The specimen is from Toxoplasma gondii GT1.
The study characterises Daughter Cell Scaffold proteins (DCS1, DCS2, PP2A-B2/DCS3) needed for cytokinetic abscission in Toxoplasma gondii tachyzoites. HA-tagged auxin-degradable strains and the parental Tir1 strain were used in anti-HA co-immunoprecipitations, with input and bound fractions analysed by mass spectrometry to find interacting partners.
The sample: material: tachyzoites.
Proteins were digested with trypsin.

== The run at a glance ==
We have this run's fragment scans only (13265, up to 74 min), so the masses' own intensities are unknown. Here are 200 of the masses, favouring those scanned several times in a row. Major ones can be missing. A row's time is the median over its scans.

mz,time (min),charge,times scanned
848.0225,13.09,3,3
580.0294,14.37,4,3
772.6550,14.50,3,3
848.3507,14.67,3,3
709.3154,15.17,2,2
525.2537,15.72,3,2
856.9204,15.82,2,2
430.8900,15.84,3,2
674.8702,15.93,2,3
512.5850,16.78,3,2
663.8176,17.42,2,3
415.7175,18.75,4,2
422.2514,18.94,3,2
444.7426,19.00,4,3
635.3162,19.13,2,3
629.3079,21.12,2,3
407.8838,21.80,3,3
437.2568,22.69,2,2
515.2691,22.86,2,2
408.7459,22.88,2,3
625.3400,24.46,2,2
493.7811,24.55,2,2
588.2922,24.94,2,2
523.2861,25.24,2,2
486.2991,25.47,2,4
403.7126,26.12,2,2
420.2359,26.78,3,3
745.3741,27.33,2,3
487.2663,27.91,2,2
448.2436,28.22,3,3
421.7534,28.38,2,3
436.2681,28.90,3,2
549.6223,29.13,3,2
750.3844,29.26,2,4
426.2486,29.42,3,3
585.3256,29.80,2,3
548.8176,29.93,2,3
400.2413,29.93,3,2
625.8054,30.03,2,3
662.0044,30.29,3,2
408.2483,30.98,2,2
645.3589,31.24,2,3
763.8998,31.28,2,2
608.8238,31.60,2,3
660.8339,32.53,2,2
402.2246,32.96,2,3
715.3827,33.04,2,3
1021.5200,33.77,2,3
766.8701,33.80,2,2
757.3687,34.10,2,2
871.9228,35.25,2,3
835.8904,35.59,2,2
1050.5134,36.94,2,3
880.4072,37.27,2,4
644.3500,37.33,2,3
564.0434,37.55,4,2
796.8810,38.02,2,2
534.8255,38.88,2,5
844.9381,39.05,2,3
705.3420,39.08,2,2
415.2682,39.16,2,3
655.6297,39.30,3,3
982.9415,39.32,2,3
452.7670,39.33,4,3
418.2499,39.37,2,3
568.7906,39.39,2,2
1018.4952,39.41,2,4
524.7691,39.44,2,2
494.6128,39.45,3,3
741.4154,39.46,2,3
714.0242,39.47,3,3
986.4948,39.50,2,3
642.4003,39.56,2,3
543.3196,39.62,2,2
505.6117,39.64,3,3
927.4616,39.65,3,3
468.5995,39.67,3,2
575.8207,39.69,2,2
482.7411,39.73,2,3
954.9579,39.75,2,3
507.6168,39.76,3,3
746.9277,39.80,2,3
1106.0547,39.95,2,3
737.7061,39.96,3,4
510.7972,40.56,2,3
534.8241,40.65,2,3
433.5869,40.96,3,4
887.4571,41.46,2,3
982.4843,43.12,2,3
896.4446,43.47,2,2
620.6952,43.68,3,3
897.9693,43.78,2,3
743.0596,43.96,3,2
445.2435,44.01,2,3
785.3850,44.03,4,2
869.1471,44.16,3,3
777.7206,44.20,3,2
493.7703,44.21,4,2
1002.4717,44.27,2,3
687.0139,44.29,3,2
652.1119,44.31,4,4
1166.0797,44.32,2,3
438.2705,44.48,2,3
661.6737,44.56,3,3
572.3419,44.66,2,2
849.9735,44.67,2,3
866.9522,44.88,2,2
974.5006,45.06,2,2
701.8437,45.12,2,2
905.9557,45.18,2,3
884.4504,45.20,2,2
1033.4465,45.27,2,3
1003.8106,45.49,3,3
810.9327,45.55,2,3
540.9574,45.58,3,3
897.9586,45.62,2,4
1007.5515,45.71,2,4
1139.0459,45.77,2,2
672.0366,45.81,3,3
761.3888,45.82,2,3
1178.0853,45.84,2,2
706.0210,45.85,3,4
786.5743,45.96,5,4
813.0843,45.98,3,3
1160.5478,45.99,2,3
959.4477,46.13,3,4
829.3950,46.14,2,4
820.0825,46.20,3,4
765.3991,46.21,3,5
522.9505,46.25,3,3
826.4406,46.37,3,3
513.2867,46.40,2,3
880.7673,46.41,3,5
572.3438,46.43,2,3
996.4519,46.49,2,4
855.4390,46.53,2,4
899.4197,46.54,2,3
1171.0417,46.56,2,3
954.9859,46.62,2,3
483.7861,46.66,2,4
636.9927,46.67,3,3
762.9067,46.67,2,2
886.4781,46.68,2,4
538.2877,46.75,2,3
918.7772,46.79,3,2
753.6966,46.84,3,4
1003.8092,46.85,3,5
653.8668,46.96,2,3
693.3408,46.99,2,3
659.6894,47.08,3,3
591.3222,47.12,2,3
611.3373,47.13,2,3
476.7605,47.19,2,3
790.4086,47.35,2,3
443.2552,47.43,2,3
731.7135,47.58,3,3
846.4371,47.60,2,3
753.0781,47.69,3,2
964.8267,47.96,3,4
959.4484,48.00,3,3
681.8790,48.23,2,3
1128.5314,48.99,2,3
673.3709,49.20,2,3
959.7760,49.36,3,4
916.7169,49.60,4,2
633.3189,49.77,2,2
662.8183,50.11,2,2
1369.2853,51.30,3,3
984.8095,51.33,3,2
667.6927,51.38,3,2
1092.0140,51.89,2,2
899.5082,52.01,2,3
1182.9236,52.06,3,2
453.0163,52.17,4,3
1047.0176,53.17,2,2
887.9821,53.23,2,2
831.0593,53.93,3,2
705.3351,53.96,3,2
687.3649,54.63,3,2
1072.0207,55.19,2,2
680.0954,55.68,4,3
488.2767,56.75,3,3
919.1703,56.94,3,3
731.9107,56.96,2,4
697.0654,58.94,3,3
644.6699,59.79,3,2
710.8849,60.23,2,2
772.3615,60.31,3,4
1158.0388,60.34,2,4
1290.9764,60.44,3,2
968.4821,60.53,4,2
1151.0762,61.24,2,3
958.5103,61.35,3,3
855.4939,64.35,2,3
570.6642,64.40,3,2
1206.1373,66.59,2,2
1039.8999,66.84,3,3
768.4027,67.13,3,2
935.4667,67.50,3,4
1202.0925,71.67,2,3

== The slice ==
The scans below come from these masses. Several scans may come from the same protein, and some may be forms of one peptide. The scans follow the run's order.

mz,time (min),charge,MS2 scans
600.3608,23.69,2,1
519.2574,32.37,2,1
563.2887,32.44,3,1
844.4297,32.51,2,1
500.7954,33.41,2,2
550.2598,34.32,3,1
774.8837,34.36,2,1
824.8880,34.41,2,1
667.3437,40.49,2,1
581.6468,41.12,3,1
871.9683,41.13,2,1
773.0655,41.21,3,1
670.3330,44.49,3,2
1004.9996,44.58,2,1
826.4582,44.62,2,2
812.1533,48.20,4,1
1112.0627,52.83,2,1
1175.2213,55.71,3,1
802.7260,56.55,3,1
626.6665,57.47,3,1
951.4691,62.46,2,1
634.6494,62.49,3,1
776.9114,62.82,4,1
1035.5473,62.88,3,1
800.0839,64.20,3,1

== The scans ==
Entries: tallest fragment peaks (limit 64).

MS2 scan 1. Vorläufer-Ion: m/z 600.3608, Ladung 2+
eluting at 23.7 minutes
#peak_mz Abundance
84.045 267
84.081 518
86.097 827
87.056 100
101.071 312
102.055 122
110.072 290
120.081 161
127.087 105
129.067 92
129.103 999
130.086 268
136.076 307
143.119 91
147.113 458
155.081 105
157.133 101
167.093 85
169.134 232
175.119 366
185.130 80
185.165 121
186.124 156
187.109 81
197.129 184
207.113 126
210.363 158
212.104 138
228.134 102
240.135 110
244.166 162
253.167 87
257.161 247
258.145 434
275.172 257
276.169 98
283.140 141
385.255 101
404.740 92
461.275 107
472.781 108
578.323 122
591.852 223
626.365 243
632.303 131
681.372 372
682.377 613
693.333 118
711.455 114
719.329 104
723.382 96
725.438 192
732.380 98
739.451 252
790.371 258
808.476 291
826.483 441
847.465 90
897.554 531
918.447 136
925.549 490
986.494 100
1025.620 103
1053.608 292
Assignment: LRGEGILSVQK - 0.99
Peaks accounted for: 129.103 is y1-H2O, 86.097 is immonium L/I, 897.554 is a9, 84.081 is immonium K-NH3, 925.549 is b9, 147.113 is y1, 826.483 is b8, 258.145 is y2-NH3, 101.071 is immonium Q, 1053.608 is b10, 808.476 is b8-H2O, 130.086 is y1-NH3, 84.045 is immonium E-H2O, 275.172 is y2, 739.451 is b7, 257.161 is y2-H2O, 626.365 is b6, 591.852 is prec-NH3++, 102.055 is immonium E, 711.455 is a7, 461.275 is y4, 1025.620 is a10, 404.740 is b8-H2O++, 253.167 is b2-NH3

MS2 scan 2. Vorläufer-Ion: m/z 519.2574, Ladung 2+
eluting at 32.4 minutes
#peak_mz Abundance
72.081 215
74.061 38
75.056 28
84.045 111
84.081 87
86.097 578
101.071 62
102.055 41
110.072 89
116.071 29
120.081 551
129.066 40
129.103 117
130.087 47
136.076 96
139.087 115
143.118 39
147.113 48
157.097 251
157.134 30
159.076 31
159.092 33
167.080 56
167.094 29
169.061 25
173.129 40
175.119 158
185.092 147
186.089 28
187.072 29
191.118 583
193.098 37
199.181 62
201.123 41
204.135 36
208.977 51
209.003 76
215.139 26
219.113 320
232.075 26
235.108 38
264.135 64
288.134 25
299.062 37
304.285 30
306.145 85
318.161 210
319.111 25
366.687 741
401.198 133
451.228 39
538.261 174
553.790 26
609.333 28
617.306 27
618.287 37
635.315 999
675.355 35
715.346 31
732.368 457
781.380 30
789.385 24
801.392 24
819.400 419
Assignment: AFSPPSFER - 0.99
Peaks accounted for: 635.315 is y5, 366.687 is y6++, 191.118 is a2, 120.081 is immonium F, 732.368 is y6, 819.400 is y7, 219.113 is b2, 157.097 is int. SP-CO, 318.161 is y5++, 538.261 is y4, 175.119 is y1, 185.092 is int. SP, 401.198 is y7-H2O++, 84.045 is immonium E-H2O, 306.145 is b3, 167.080 is int. SP-H2O, 102.055 is immonium E, 451.228 is y3, 235.108 is int. FS, 618.287 is y5-NH3, 715.346 is y6-NH3, 617.306 is y5-H2O, 288.134 is b3-H2O, 801.392 is y7-H2O

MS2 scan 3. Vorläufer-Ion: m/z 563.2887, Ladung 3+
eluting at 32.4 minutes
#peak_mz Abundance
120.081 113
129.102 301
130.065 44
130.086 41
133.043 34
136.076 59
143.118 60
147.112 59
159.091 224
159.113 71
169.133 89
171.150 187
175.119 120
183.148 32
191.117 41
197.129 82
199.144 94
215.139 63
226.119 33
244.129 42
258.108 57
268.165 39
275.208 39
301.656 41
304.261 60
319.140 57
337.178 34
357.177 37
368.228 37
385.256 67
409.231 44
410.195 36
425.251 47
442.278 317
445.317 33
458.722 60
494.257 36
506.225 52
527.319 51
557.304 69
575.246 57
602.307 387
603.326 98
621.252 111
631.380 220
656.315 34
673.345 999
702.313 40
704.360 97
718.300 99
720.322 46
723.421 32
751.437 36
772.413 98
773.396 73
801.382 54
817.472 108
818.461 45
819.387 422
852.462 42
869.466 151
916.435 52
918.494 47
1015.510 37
Assignment: VVDKDFDPVAC(cam)GPIR - 0.99
Peaks accounted for: 673.345 is y6, 819.387 is b7, 602.307 is y5, 442.278 is y4, 171.150 is a2, 869.466 is y8, 175.119 is y1, 120.081 is immonium F, 772.413 is y7, 704.360 is b6, 199.144 is b2, 169.133 is int. PV-CO, 197.129 is int. PV, 385.256 is y3, 458.722 is b8++, 801.382 is b7-H2O, 916.435 is b8, 506.225 is int. DKDF, 425.251 is y4-NH3, 244.129 is int. DK, 301.656 is y5++, 268.165 is int. PVA, 1015.510 is b9, 368.228 is y3-NH3, 410.195 is b7++, 133.043 is immonium C(cam), 337.178 is y6++, 656.315 is y6-NH3

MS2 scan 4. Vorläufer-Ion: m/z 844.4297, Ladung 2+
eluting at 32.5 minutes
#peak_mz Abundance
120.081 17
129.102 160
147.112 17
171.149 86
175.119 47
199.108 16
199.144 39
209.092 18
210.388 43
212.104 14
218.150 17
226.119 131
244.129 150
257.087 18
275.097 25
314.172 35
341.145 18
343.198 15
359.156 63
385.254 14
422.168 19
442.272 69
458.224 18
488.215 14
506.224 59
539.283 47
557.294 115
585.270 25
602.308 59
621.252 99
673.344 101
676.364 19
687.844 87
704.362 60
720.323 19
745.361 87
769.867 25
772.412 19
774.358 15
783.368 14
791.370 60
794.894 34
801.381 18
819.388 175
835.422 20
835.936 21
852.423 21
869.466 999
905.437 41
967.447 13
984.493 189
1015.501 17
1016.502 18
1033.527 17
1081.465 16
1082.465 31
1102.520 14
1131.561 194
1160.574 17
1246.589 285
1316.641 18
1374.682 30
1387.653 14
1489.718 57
Same neutral mass as scan 3, at another charge and at about the same time. The peaks in common include that scan's b7, b9, y1, y3, y5, y6, y7 and y8.
Assignment: VVDKDFDPVAC(cam)GPIR - 0.99
Peaks accounted for: 869.466 is y8, 1246.589 is b11, 1131.561 is y10, 984.493 is y9, 819.388 is b7, 244.129 is int. DK, 557.294 is b5, 673.344 is y6, 687.844 is y12++, 745.361 is y13++, 171.149 is a2, 359.156 is int. DKD, 704.362 is b6, 506.224 is int. DKDF, 602.308 is y5, 1489.718 is y13, 175.119 is y1, 539.283 is b5-H2O, 199.144 is b2, 314.172 is b3, 794.894 is y14++, 1374.682 is y12, 835.422 is prec-H2O++, 676.364 is a6, 772.412 is y7, 801.381 is b7-H2O, 1016.502 is b9 isotope, 458.224 is int. VDKD, 1015.501 is b9, 120.081 is immonium F, 343.198 is int. VDK, 385.254 is y3

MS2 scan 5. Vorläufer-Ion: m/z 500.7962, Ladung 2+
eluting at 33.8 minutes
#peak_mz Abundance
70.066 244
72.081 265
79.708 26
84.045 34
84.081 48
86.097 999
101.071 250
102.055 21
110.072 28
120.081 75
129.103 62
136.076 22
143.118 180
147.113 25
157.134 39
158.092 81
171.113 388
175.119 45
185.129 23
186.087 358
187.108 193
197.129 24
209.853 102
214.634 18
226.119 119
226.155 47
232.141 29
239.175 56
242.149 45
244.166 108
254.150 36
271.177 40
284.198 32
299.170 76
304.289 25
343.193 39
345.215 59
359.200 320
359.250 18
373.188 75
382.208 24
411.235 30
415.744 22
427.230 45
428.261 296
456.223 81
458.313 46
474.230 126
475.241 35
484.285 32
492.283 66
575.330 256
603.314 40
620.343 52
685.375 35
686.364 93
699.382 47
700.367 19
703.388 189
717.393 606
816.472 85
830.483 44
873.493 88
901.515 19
Assignment: VAIPQFTPK - 0.99
Peaks accounted for: 86.097 is immonium L/I, 717.393 is y6, 171.113 is b2, 359.200 is y6++, 72.081 is immonium V, 101.071 is immonium Q, 70.066 is immonium P, 143.118 is a2, 226.119 is int. PQ, 244.166 is y2, 120.081 is immonium F, 373.188 is int. PQF, 492.283 is y4, 129.103 is y1-H2O, 345.215 is y3, 620.343 is y5, 84.081 is immonium K-NH3, 226.155 is y2-H2O, 699.382 is y6-H2O, 830.483 is y7, 603.314 is y5-NH3, 157.134 is int. AI-CO, 84.045 is immonium Q-NH3, 284.198 is b3, 147.113 is y1, 185.129 is int. AI, 415.744 is y7++, 700.367 is y6-NH3, 901.515 is y8

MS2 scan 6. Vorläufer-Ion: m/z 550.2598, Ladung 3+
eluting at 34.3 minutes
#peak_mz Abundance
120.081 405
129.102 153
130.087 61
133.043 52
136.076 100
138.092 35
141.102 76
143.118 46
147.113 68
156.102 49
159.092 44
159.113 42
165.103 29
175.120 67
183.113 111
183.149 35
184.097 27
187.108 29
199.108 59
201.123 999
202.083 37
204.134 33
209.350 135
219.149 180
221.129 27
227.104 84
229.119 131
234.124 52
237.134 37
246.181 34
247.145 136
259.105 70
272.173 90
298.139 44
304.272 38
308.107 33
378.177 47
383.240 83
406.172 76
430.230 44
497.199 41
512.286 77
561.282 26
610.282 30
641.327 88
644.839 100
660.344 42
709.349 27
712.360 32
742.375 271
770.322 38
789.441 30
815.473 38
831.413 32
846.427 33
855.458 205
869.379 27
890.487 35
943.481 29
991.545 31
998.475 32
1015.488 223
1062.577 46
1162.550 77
Assignment: DLGSNFC(cam)LTEEHVK - 0.99
Peaks accounted for: 201.123 is a2, 120.081 is immonium F, 742.375 is y6, 1015.488 is y8, 855.458 is y7, 129.102 is y1-H2O, 229.119 is b2, 641.327 is y5, 383.240 is y3, 1162.550 is y9, 512.286 is y4, 406.172 is int. GSNF, 259.105 is int. GSN, 147.113 is y1, 130.087 is y1-NH3, 133.043 is immonium C(cam), 497.199 is int. TEEH, 237.134 is int. HV, 202.083 is int. SN, 246.181 is y2, 308.107 is int. FC(cam)

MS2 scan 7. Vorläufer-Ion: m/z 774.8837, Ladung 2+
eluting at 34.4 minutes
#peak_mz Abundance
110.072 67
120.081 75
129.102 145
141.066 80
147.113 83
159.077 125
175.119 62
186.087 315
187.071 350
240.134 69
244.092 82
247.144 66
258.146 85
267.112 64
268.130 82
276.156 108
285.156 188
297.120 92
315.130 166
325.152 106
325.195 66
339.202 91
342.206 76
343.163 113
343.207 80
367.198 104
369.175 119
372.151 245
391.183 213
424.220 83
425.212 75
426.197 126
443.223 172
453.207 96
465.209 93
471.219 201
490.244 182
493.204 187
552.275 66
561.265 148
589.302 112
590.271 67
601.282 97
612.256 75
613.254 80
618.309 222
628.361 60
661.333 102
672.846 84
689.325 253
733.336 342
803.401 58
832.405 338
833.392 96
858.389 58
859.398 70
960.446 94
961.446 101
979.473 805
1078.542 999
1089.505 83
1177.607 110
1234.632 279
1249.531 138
Assignment: GEQGVVFVDQVDEK - 0.99
Peaks accounted for: 1078.542 is y9, 979.473 is y8, 187.071 is b2, 733.336 is y6, 832.405 is y7, 186.087 is int. QG, 1234.632 is y11, 372.151 is b4, 618.309 is y5, 391.183 is y3, 471.219 is b5, 285.156 is int. QGV, 443.223 is a5, 315.130 is b3, 129.102 is y1-H2O, 159.077 is a2, 343.163 is int. VDQ, 1177.607 is y10, 276.156 is y2, 601.282 is y5-NH3, 453.207 is b5-H2O, 297.120 is b3-H2O, 258.146 is y2-H2O, 672.846 is y12-H2O++, 147.113 is y1, 244.092 is int. DQ, 120.081 is immonium F, 247.144 is int. VF, 552.275 is b6-H2O

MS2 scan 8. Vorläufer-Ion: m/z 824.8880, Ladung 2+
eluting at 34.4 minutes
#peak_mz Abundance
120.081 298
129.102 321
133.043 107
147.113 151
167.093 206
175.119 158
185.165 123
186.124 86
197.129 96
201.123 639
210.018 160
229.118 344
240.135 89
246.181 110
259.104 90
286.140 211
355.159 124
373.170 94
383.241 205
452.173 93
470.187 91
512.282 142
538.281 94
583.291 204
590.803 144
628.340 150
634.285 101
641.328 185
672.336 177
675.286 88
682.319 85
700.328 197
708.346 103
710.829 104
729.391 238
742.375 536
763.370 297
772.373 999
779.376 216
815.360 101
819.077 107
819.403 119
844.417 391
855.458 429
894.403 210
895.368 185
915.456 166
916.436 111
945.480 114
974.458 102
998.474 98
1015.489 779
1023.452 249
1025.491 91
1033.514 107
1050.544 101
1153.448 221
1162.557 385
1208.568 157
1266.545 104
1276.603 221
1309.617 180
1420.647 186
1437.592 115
The same neutral mass as scan 6, in a different charge state and at about the same time. The peaks in common include scan 6's y2, y3, y4, y5, y6, y7, y8 and y9.
Assignment: DLGSNFC(cam)LTEEHVK - 0.99
Peaks accounted for: 1015.489 is y8, 201.123 is a2, 742.375 is y6, 855.458 is y7, 1162.557 is y9, 229.118 is b2, 129.102 is y1-H2O, 120.081 is immonium F, 1276.603 is y10, 286.140 is b3, 383.241 is y3, 1420.647 is y12, 641.328 is y5, 147.113 is y1, 512.282 is y4, 355.159 is b4-H2O, 246.181 is y2, 133.043 is immonium C(cam), 710.829 is y12++, 1266.545 is b11, 634.285 is b6, 373.170 is b4, 470.187 is b5-NH3, 259.104 is int. GSN, 682.319 is y11++

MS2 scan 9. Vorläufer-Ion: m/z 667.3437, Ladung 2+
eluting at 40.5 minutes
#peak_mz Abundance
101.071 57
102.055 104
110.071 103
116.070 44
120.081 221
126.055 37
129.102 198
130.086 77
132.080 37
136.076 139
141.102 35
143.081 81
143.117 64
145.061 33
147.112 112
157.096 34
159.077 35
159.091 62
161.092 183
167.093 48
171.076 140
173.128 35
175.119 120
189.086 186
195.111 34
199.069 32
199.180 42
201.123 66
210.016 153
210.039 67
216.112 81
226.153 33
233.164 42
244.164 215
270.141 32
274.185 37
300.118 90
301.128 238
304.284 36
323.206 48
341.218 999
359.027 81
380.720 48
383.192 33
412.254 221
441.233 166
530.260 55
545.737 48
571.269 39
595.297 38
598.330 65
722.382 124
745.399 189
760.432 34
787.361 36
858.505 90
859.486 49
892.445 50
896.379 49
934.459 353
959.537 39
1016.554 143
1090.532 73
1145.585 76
Assignment: TSEGTLFWAPPK - 0.99
Peaks accounted for: 341.218 is y3, 120.081 is immonium F, 412.254 is y4, 244.164 is y2, 129.102 is y1-H2O, 745.399 is y6, 189.086 is b2, 161.092 is a2, 1016.554 is y9, 171.076 is b2-H2O, 147.112 is y1, 102.055 is immonium E, 300.118 is b3-H2O, 130.086 is y1-NH3, 1145.585 is y10, 1090.532 is b10, 598.330 is y5, 159.091 is immonium W, 323.206 is y3-H2O, 959.537 is y8, 571.269 is b6-H2O, 159.077 is int. GT, 195.111 is int. PP, 226.153 is y2-H2O

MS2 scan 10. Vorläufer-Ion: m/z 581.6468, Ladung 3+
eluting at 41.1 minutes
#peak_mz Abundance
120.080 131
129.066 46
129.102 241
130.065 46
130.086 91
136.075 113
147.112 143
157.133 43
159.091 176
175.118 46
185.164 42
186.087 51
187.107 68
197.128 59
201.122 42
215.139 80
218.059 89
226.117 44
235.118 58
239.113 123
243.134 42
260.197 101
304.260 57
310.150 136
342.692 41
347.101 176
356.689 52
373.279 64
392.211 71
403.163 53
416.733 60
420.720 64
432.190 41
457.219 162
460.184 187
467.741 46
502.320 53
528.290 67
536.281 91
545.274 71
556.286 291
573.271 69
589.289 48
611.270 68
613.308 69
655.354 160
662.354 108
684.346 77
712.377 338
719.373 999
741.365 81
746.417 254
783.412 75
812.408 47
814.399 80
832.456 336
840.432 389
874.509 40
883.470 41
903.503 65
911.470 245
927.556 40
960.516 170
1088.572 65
Assignment: THAFVVGAGALGC(cam)ELLK - 0.99
Peaks accounted for: 719.373 is y6, 840.432 is b9, 712.377 is b7, 832.456 is y7, 556.286 is b5, 911.470 is b10, 129.102 is y1-H2O, 460.184 is int. LGC(cam)E, 347.101 is int. GC(cam)E, 960.516 is y9, 457.219 is b4, 655.354 is b6, 147.112 is y1, 310.150 is b3, 120.080 is immonium F, 239.113 is b2, 662.354 is y5, 260.197 is y2, 130.086 is y1-NH3, 536.281 is y11-NH3++, 218.059 is int. GC(cam), 215.139 is int. EL-CO, 783.412 is b8, 392.211 is b8++, 528.290 is a5, 903.503 is y8, 1088.572 is y11, 420.720 is b9++, 373.279 is y3, 416.733 is y7++, 403.163 is int. C(cam)EL, 502.320 is y4, 356.689 is b7++, 186.087 is int. GAG, 129.066 is int. GA, 243.134 is int. EL, 883.470 is a10

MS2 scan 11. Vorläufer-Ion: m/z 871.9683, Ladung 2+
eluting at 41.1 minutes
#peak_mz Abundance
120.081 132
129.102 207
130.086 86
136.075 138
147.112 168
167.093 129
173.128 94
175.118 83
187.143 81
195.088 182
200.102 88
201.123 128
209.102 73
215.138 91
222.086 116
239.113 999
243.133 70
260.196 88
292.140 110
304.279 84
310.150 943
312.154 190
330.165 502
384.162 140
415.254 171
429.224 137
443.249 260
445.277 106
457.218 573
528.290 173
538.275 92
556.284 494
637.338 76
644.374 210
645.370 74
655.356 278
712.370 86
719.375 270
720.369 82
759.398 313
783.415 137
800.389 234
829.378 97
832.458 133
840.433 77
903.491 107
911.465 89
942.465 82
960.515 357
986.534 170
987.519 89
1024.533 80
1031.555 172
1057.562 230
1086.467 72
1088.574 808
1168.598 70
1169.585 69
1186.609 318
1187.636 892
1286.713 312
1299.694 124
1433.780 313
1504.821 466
The same neutral mass as scan 10, in a different charge state and at about the same time. Recurring here: that scan's b10, y1, y2, y6, y7, y8, y9 and y11.
Assignment: THAFVVGAGALGC(cam)ELLK - 0.99
Peaks accounted for: 239.113 is b2, 310.150 is b3, 1187.636 is y12, 1088.574 is y11, 457.218 is b4, 556.284 is b5, 1504.821 is y15, 960.515 is y9, 1433.780 is y14, 1286.713 is y13, 655.356 is b6, 719.375 is y6, 443.249 is y8-H2O++, 129.102 is y1-H2O, 528.290 is a5, 1031.555 is y10, 147.112 is y1, 783.415 is b8, 429.224 is a4, 832.458 is y7, 120.081 is immonium F, 292.140 is b3-H2O, 903.491 is y8, 538.275 is b5-H2O, 215.138 is int. EL-CO, 911.465 is b10, 200.102 is int. AGA, 260.196 is y2, 712.370 is b7, 130.086 is y1-NH3, 840.433 is b9, 637.338 is b6-H2O, 209.102 is int. HA, 243.133 is int. EL

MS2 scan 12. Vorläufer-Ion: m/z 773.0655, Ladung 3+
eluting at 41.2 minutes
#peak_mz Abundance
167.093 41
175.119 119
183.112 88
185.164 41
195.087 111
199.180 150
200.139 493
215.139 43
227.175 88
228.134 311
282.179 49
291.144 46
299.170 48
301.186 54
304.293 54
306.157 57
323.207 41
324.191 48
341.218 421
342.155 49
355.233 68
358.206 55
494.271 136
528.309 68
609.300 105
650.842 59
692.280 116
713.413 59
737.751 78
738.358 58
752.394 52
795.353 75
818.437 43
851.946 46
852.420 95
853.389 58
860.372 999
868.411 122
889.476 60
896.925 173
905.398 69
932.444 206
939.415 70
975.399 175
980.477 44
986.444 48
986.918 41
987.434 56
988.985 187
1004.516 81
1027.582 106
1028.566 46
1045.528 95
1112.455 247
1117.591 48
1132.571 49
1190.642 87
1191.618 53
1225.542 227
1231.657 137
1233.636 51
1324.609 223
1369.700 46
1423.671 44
Assignment: NLILAGPNTVVLHDPAPC(cam)EMR - 0.99
Peaks accounted for: 860.372 is y7, 200.139 is a2, 341.218 is b3, 228.134 is b2, 1112.455 is y9, 1225.542 is y10, 1324.609 is y11, 932.444 is y17++, 988.985 is y18++, 975.399 is y8, 896.925 is y16++, 199.180 is int. LI-CO, 868.411 is y15++, 175.119 is y1, 692.280 is y5, 1045.528 is y19++, 227.175 is int. LI, 355.233 is int. ILAG, 306.157 is y2, 324.191 is b3-NH3, 1423.671 is y12, 980.477 is y18-NH3++, 323.207 is b3-H2O

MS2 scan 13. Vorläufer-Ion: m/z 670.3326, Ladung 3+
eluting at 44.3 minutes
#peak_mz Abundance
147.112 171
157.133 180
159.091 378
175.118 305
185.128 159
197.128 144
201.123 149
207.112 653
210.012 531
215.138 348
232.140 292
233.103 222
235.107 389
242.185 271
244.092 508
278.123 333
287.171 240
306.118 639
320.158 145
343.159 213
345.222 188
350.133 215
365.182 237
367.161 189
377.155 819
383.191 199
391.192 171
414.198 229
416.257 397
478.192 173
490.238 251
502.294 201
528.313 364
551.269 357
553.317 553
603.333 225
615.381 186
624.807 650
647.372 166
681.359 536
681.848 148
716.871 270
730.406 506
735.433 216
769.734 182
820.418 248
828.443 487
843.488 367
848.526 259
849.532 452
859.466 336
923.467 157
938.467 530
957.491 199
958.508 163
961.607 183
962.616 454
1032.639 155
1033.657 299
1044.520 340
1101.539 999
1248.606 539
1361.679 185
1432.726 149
Assignment: YADQVALFGSEFQHALGR - 0.99
Peaks accounted for: 1101.539 is y10, 207.112 is a2, 624.807 is y11++, 553.317 is y5, 1248.606 is y11, 681.359 is y12++, 828.443 is y7, 416.257 is y4, 235.107 is b2, 551.269 is y10++, 1044.520 is y9, 175.118 is y1, 232.140 is y2, 716.871 is y13++, 414.198 is int. ADQV, 350.133 is b3, 343.159 is int. DQV, 957.491 is y8, 345.222 is y3, 1361.679 is y12, 478.192 is b4, 923.467 is y17++, 1432.726 is y13

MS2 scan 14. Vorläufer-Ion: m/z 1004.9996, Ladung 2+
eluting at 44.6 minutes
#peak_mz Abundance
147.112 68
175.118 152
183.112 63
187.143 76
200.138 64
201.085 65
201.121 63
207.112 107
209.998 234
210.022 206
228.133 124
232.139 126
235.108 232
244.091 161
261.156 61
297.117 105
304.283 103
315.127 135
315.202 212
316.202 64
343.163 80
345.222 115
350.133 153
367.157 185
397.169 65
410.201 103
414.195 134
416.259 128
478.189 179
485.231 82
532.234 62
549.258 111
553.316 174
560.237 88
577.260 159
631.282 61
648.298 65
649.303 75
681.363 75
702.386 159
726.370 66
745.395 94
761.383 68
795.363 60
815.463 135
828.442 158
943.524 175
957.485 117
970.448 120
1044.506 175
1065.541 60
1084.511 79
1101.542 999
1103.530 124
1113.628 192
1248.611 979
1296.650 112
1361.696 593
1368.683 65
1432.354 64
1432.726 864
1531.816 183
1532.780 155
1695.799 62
Same neutral mass as scan 13, at another charge and at about the same time. Shared peaks include scan 13's y7, y8, y9, y10, y11, y12, y12++ and y13.
Assignment: YADQVALFGSEFQHALGR - 0.99
Peaks accounted for: 1101.542 is y10, 1248.611 is y11, 1432.726 is y13, 1361.696 is y12, 235.108 is b2, 1531.816 is y14, 478.189 is b4, 1044.506 is y9, 553.316 is y5, 244.091 is int. DQ, 577.260 is b5, 828.442 is y7, 350.133 is b3, 175.118 is y1, 315.127 is int. ADQ, 414.195 is int. ADQV, 416.259 is y4, 232.139 is y2, 228.133 is int. QV, 957.485 is y8, 345.222 is y3, 207.112 is a2, 560.237 is b5-NH3, 1084.511 is y10-NH3, 681.363 is y12++, 761.383 is b7, 648.298 is b6, 200.138 is int. QV-CO, 261.156 is int. LF, 631.282 is b6-NH3

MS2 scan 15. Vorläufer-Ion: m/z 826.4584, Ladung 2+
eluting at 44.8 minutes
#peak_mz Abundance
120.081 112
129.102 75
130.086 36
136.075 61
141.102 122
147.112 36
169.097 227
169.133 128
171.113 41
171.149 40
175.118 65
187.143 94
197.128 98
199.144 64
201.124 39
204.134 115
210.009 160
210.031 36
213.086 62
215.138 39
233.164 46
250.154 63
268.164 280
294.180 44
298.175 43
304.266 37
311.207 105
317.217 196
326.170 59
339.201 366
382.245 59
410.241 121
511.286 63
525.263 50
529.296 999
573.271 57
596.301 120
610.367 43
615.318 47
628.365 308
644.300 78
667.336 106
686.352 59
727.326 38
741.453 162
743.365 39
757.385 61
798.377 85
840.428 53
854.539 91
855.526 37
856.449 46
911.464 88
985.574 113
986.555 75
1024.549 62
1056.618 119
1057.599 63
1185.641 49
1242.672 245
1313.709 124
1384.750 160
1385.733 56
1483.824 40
Assignment: APVAAGEAMLIVPDLGK - 0.99
Peaks accounted for: 529.296 is y5, 339.201 is b4, 628.365 is y6, 268.164 is b3, 1242.672 is y12, 169.097 is b2, 317.217 is y3, 741.453 is y7, 1384.750 is y14, 169.133 is int. PV-CO, 1313.709 is y13, 141.102 is a2, 410.241 is b5, 596.301 is b7, 1056.618 is y10, 204.134 is y2, 985.574 is y9, 667.336 is b8, 311.207 is a4, 197.128 is int. PV, 854.539 is y8, 911.464 is b10, 798.377 is b9, 129.102 is y1-H2O, 250.154 is b3-H2O, 511.286 is y5-H2O, 213.086 is int. PD, 1024.549 is b11, 326.170 is int. PDL, 382.245 is a5, 525.263 is int. PVAAGE, 1185.641 is y11, 171.113 is int. VA, 1483.824 is y15, 147.112 is y1, 130.086 is y1-NH3

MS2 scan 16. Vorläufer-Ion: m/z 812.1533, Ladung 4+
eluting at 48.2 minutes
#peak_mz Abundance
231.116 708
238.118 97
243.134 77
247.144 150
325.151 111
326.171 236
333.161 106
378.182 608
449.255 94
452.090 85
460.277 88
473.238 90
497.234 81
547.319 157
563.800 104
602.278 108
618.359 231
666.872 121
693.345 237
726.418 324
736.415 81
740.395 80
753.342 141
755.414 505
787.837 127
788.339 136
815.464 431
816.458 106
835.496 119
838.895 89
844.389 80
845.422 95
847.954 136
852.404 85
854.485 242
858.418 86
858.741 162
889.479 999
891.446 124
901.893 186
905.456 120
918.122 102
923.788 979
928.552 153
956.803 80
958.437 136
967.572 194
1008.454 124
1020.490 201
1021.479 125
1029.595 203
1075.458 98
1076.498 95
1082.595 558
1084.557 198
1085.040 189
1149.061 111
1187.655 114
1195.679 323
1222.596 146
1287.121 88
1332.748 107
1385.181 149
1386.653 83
Assignment: MVFVPVEFEKDDDTNFHIDLVHAASTLR - 0.99
Peaks accounted for: 923.788 is y24+++, 231.116 is b2, 378.182 is b3, 1082.595 is y10, 755.414 is y7, 1195.679 is y11, 854.485 is y8, 326.171 is int. PVE, 618.359 is y6, 1020.490 is y18++, 1084.557 is y19++, 967.572 is y9, 547.319 is y5, 247.144 is int. VF, 1385.181 is y24++, 1222.596 is y21++, 847.954 is y15++, 891.446 is y23+++, 666.872 is y12++, 905.456 is y16++, 1149.061 is y20++, 602.278 is int. PVEFE, 1332.748 is y12, 473.238 is int. PVEF, 1287.121 is y22++, 858.418 is y22+++, 740.395 is y13++, 956.803 is y25+++

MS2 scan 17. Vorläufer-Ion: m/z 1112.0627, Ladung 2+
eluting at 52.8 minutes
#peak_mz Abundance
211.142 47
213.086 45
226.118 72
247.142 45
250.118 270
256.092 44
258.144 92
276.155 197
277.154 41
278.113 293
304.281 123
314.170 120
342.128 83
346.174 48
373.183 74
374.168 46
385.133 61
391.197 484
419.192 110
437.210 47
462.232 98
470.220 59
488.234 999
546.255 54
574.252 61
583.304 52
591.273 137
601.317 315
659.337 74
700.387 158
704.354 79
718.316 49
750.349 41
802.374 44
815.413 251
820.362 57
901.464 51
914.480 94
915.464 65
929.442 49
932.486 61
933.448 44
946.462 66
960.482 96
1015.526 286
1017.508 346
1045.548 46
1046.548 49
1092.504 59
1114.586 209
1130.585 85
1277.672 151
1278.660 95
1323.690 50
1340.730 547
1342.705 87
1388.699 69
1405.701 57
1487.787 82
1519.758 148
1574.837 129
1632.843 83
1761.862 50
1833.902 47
Assignment: NYLAELNQYVTVDVLPDEK - 0.99
Peaks accounted for: 488.234 is y4, 391.197 is b3, 601.317 is y5, 278.113 is b2, 1015.526 is y9, 250.118 is a2, 815.413 is y7, 1114.586 is y10, 276.155 is y2, 700.387 is y6, 1277.672 is y11, 1519.758 is y13, 591.273 is b5, 314.170 is int. LAE, 462.232 is b4, 914.480 is y8, 258.144 is y2-H2O, 342.128 is int. PDE, 1632.843 is y14, 704.354 is b6, 373.183 is b3-H2O, 1388.699 is y12-NH3, 946.462 is b8, 574.252 is b5-NH3, 1092.504 is b9-NH3, 470.220 is y4-H2O, 1405.701 is y12, 583.304 is y5-H2O, 1761.862 is y15, 929.442 is b8-NH3, 211.142 is int. LP, 374.168 is b3-NH3, 213.086 is int. PD, 277.154 is int. YL

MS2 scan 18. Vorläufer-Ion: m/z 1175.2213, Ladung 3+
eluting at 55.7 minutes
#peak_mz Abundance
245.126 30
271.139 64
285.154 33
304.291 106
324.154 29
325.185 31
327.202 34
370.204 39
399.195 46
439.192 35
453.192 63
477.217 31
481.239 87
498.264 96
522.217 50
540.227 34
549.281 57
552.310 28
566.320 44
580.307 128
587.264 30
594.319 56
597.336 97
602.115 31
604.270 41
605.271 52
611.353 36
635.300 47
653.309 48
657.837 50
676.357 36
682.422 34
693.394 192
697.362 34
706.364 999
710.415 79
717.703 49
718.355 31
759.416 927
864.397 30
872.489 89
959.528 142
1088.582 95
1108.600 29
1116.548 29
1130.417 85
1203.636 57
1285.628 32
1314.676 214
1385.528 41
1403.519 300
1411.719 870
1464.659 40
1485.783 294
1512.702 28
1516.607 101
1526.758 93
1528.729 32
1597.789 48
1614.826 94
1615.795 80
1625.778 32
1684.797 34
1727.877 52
Assignment: GNVQVVLPFMTQC(cam)YSDSADPPEESIPLC(cam)TLR - 0.99
Peaks accounted for: 706.364 is y12++, 759.416 is y6, 1411.719 is y12, 1314.676 is b12, 693.394 is b7-NH3, 959.528 is y8, 580.307 is b6-NH3, 597.336 is b6, 498.264 is b5, 1088.582 is y9, 1526.758 is y13, 872.489 is y7, 481.239 is b5-NH3, 710.415 is b7, 271.139 is b3, 453.192 is int. PPEE, 549.281 is y4, 605.271 is int. PFMTQ, 657.837 is y11++, 1597.789 is y14, 653.309 is int. PPEESI, 399.195 is b4, 682.422 is a7, 1684.797 is y15, 540.227 is int. PPEES, 697.362 is y12-H2O++, 327.202 is int. VQV, 477.217 is int. PFMT, 245.126 is int. PF, 324.154 is int. PPE

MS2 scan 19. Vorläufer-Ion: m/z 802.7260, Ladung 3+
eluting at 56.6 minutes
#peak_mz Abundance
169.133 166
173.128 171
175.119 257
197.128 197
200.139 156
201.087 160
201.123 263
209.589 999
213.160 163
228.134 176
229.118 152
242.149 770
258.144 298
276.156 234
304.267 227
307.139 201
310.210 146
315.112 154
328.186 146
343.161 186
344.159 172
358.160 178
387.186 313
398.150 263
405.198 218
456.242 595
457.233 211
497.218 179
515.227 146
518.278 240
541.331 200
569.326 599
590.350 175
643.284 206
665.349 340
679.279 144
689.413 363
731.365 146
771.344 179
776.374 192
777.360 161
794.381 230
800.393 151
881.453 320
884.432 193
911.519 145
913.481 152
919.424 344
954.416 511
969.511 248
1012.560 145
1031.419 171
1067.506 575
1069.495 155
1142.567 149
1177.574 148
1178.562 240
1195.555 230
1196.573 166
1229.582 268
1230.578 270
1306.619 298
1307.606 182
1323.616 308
Assignment: IQVDIPGC(cam)TVQQLC(cam)EFLEEK - 0.99
Peaks accounted for: 242.149 is b2, 569.326 is b5, 456.242 is b4, 1067.506 is y8, 954.416 is y7, 919.424 is y15++, 665.349 is y5, 387.186 is y3-H2O, 1323.616 is y10, 258.144 is y2-H2O, 201.123 is int. TV, 518.278 is y4, 276.156 is y2, 794.381 is y6, 1195.555 is y9, 405.198 is y3, 643.284 is int. PGC(cam)TVQ, 541.331 is a5, 776.374 is y6-H2O, 343.161 is int. QVD, 228.134 is int. QV, 173.128 is int. TV-CO, 777.360 is y6-NH3, 200.139 is int. QV-CO, 315.112 is int. PGC(cam), 229.118 is int. DI, 328.186 is int. VDI, 515.227 is int. PGC(cam)TV

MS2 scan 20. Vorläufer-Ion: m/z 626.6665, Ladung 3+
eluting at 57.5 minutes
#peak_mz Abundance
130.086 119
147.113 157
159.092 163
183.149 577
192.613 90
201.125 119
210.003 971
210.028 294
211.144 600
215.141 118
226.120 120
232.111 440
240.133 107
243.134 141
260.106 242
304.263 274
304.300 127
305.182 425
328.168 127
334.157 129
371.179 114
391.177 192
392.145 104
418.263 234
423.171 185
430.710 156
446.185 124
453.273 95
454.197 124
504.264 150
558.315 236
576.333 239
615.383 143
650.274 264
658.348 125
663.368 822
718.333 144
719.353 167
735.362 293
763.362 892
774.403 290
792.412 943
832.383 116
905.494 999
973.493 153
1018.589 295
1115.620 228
Assignment: C(cam)VWFGLPLLESGTLGTK - 0.99
Peaks accounted for: 905.494 is y9, 792.412 is y8, 763.362 is b6, 663.368 is y7, 211.144 is int. LP, 183.149 is int. LP-CO, 232.111 is a2, 305.182 is y3, 1018.589 is y10, 735.362 is a6, 774.403 is y8-H2O, 650.274 is b5, 260.106 is b2, 576.333 is y6, 558.315 is y11++, 418.263 is y4, 1115.620 is y11, 391.177 is int. WFG, 159.092 is immonium W, 147.113 is y1, 973.493 is b8, 504.264 is int. WFGL, 243.134 is int. LE, 334.157 is int. WF, 446.185 is b3, 201.125 is y4-NH3++, 130.086 is y1-NH3, 453.273 is int. PLLE

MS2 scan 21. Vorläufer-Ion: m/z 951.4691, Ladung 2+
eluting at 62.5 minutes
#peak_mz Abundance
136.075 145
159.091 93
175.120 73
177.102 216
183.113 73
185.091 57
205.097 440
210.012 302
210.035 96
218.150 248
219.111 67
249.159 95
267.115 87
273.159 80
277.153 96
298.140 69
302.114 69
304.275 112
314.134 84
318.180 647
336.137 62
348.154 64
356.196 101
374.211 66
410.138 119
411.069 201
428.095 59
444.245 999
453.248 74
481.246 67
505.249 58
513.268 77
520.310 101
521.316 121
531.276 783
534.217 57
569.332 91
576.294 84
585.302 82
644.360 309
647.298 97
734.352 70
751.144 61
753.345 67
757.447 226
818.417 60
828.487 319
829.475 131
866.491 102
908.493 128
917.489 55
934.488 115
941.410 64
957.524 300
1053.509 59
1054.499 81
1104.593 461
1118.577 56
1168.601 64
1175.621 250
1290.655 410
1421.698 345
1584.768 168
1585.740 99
Assignment: GFLYMDAFEALLSPEAK - 0.99
Peaks accounted for: 444.245 is y4, 531.276 is y5, 318.180 is b3, 1104.593 is y10, 205.097 is b2, 1290.655 is y12, 1421.698 is y13, 828.487 is y8, 644.360 is y6, 957.524 is y9, 1175.621 is y11, 218.150 is y2, 757.447 is y7, 177.102 is a2, 1584.768 is y14, 136.075 is immonium Y, 410.138 is int. YMD, 277.153 is int. LY, 249.159 is int. LY-CO, 314.134 is int. SPE, 513.268 is y5-H2O, 453.248 is a4, 298.140 is int. PEA, 219.111 is int. AF, 481.246 is b4, 348.154 is int. AFE, 185.091 is int. SP

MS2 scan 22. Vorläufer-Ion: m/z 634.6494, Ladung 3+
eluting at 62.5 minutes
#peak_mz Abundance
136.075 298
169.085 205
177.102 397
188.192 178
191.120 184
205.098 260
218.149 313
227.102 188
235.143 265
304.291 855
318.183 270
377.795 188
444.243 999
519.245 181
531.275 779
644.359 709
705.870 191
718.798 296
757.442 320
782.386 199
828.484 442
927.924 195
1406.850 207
The same neutral mass as scan 21, at another charge and at about the same time. The peaks in common include that scan's b2, b3, y2, y4, y5, y6, y7 and y8.
Assignment: GFLYMDAFEALLSPEAK - 0.99
Peaks accounted for: 444.243 is y4, 531.275 is y5, 644.359 is y6, 828.484 is y8, 177.102 is a2, 757.442 is y7, 218.149 is y2, 136.075 is immonium Y, 318.183 is b3, 205.098 is b2, 227.102 is int. PE

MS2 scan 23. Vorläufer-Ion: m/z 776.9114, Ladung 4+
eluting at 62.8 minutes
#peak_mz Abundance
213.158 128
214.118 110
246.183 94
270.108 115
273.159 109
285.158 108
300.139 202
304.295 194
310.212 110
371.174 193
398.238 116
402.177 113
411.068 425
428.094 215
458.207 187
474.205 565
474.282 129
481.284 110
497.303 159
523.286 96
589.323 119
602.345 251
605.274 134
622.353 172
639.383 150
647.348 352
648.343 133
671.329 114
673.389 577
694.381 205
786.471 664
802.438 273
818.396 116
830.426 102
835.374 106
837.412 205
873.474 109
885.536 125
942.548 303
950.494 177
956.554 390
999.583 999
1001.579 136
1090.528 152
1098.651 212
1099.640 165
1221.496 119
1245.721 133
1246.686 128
Assignment: LVANVAAYAQC(cam)QISPMAAFVGGVLAQEVVK - 0.99
Peaks accounted for: 999.583 is y10, 786.471 is y7, 673.389 is y6, 942.548 is y9, 802.438 is b8, 602.345 is y5, 1098.651 is y11, 300.139 is int. PMA, 371.174 is int. PMAA, 622.353 is b7-NH3, 497.303 is b5, 639.383 is b7, 1245.721 is y12, 474.282 is y4, 213.158 is b2, 885.536 is y8, 398.238 is b4, 402.177 is int. C(cam)QI, 214.118 is int. NV, 873.474 is b9, 246.183 is y2

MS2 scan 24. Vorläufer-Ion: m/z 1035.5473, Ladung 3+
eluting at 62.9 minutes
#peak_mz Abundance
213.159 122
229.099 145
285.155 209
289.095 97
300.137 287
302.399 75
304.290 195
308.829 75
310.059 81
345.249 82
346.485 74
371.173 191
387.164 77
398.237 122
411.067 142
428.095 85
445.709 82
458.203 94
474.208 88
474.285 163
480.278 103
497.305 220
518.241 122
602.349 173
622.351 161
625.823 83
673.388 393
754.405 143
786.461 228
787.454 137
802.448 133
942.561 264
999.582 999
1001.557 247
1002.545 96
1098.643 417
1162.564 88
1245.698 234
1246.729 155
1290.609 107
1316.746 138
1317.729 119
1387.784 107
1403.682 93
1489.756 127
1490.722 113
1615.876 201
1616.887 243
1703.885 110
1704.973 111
The same neutral mass as scan 23, at another charge and at about the same time. The peaks in common include scan 23's y4, y5, y6, y7, y9, y10, y11 and y12.
Assignment: LVANVAAYAQC(cam)QISPMAAFVGGVLAQEVVK - 0.99
Peaks accounted for: 999.582 is y10, 1098.643 is y11, 673.388 is y6, 300.137 is int. PMA, 942.561 is y9, 1001.557 is b10, 1616.887 is y16 isotope, 1245.698 is y12, 786.461 is y7, 497.305 is b5, 285.155 is int. VAN, 1615.876 is y16, 371.173 is int. PMAA, 602.349 is y5, 474.285 is y4, 622.351 is b7-NH3, 229.099 is int. PM, 1316.746 is y13, 802.448 is b8, 1489.756 is b14, 213.159 is b2, 518.241 is int. PMAAF, 398.237 is b4, 1387.784 is y14, 480.278 is b5-NH3, 289.095 is int. QC(cam), 345.249 is y3

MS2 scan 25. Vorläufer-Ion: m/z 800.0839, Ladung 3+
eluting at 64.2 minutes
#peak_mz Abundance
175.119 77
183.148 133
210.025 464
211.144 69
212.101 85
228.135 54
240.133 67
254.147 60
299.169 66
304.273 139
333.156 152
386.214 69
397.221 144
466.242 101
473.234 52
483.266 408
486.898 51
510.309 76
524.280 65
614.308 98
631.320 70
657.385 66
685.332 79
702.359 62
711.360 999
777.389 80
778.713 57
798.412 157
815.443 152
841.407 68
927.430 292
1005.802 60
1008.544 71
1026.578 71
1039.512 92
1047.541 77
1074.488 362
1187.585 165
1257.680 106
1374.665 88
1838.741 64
Assignment: NAFANLALPLWLFSEPMPPNR - 0.99
Peaks accounted for: 711.360 is y6, 483.266 is y4, 927.430 is y8, 1187.585 is y10, 798.412 is b8-NH3, 333.156 is b3, 815.443 is b8, 397.221 is int. PLW, 183.148 is int. LP-CO, 466.242 is y4-NH3, 614.308 is y5, 212.101 is int. PN, 685.332 is b7-NH3, 175.119 is y1, 510.309 is int. LPLW, 1008.544 is b10-NH3, 631.320 is b6, 211.144 is int. LP, 386.214 is y3, 299.169 is int. ANL, 702.359 is b7, 228.135 is int. NL

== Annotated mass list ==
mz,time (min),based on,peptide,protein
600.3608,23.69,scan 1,LRGEGILSVQK,E1 ubiquitin-activating enzyme (S7UQ93)
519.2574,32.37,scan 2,AFSPPSFER,E1 ubiquitin-activating enzyme (S7UQ93)
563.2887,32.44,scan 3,VVDKDFDPVAC(cam)GPIR,E1 ubiquitin-activating enzyme (S7UQ93)
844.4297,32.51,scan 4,VVDKDFDPVAC(cam)GPIR,E1 ubiquitin-activating enzyme (S7UQ93)
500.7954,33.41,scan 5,VAIPQFTPK,E1 ubiquitin-activating enzyme (S7UQ93)
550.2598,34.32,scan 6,DLGSNFC(cam)LTEEHVK,E1 ubiquitin-activating enzyme (S7UQ93)
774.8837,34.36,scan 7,GEQGVVFVDQVDEK,E1 ubiquitin-activating enzyme (S7UQ93)
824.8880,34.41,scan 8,DLGSNFC(cam)LTEEHVK,E1 ubiquitin-activating enzyme (S7UQ93)
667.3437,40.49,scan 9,TSEGTLFWAPPK,E1 ubiquitin-activating enzyme (S7UQ93)
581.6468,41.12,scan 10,THAFVVGAGALGC(cam)ELLK,E1 ubiquitin-activating enzyme (S7UQ93)
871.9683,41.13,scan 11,THAFVVGAGALGC(cam)ELLK,E1 ubiquitin-activating enzyme (S7UQ93)
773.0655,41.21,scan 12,NLILAGPNTVVLHDPAPC(cam)EMR,E1 ubiquitin-activating enzyme (S7UQ93)
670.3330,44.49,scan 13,YADQVALFGSEFQHALGR,E1 ubiquitin-activating enzyme (S7UQ93)
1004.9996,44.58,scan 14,YADQVALFGSEFQHALGR,E1 ubiquitin-activating enzyme (S7UQ93)
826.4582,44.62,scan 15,APVAAGEAMLIVPDLGK,E1 ubiquitin-activating enzyme (S7UQ93)
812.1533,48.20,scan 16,MVFVPVEFEKDDDTNFHIDLVHAASTLR,E1 ubiquitin-activating enzyme (S7UQ93)
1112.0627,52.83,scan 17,NYLAELNQYVTVDVLPDEK,E1 ubiquitin-activating enzyme (S7UQ93)
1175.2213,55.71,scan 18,GNVQVVLPFMTQC(cam)YSDSADPPEESIPLC(cam)TLR,E1 ubiquitin-activating enzyme (S7UQ93)
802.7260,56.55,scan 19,IQVDIPGC(cam)TVQQLC(cam)EFLEEK,E1 ubiquitin-activating enzyme (S7UQ93)
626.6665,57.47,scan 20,C(cam)VWFGLPLLESGTLGTK,E1 ubiquitin-activating enzyme (S7UQ93)
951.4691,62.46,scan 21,GFLYMDAFEALLSPEAK,E1 ubiquitin-activating enzyme (S7UQ93)
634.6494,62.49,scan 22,GFLYMDAFEALLSPEAK,E1 ubiquitin-activating enzyme (S7UQ93)
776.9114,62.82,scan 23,LVANVAAYAQC(cam)QISPMAAFVGGVLAQEVVK,E1 ubiquitin-activating enzyme (S7UQ93)
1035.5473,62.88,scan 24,LVANVAAYAQC(cam)QISPMAAFVGGVLAQEVVK,E1 ubiquitin-activating enzyme (S7UQ93)
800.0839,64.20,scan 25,NAFANLALPLWLFSEPMPPNR,E1 ubiquitin-activating enzyme (S7UQ93)

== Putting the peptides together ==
- Scans 1, 2, 3, 4, 5, 6, 7, 8, 9, 10, 11, 12, 13, 14, 15, 16, 17, 18, 19, 20, 21, 22, 23, 24 and 25: 19 peptides of E1 ubiquitin-activating enzyme (TGGT1_290290, S7UQ93). These scans cover residues 54-88, 99-117, 280-296, 362-405, 415-431, 450-484, 590-637, 679-689, 709-717, 747-758, 806-814, 870-897, 953-988 and 1000-1019 of its 1092 residues.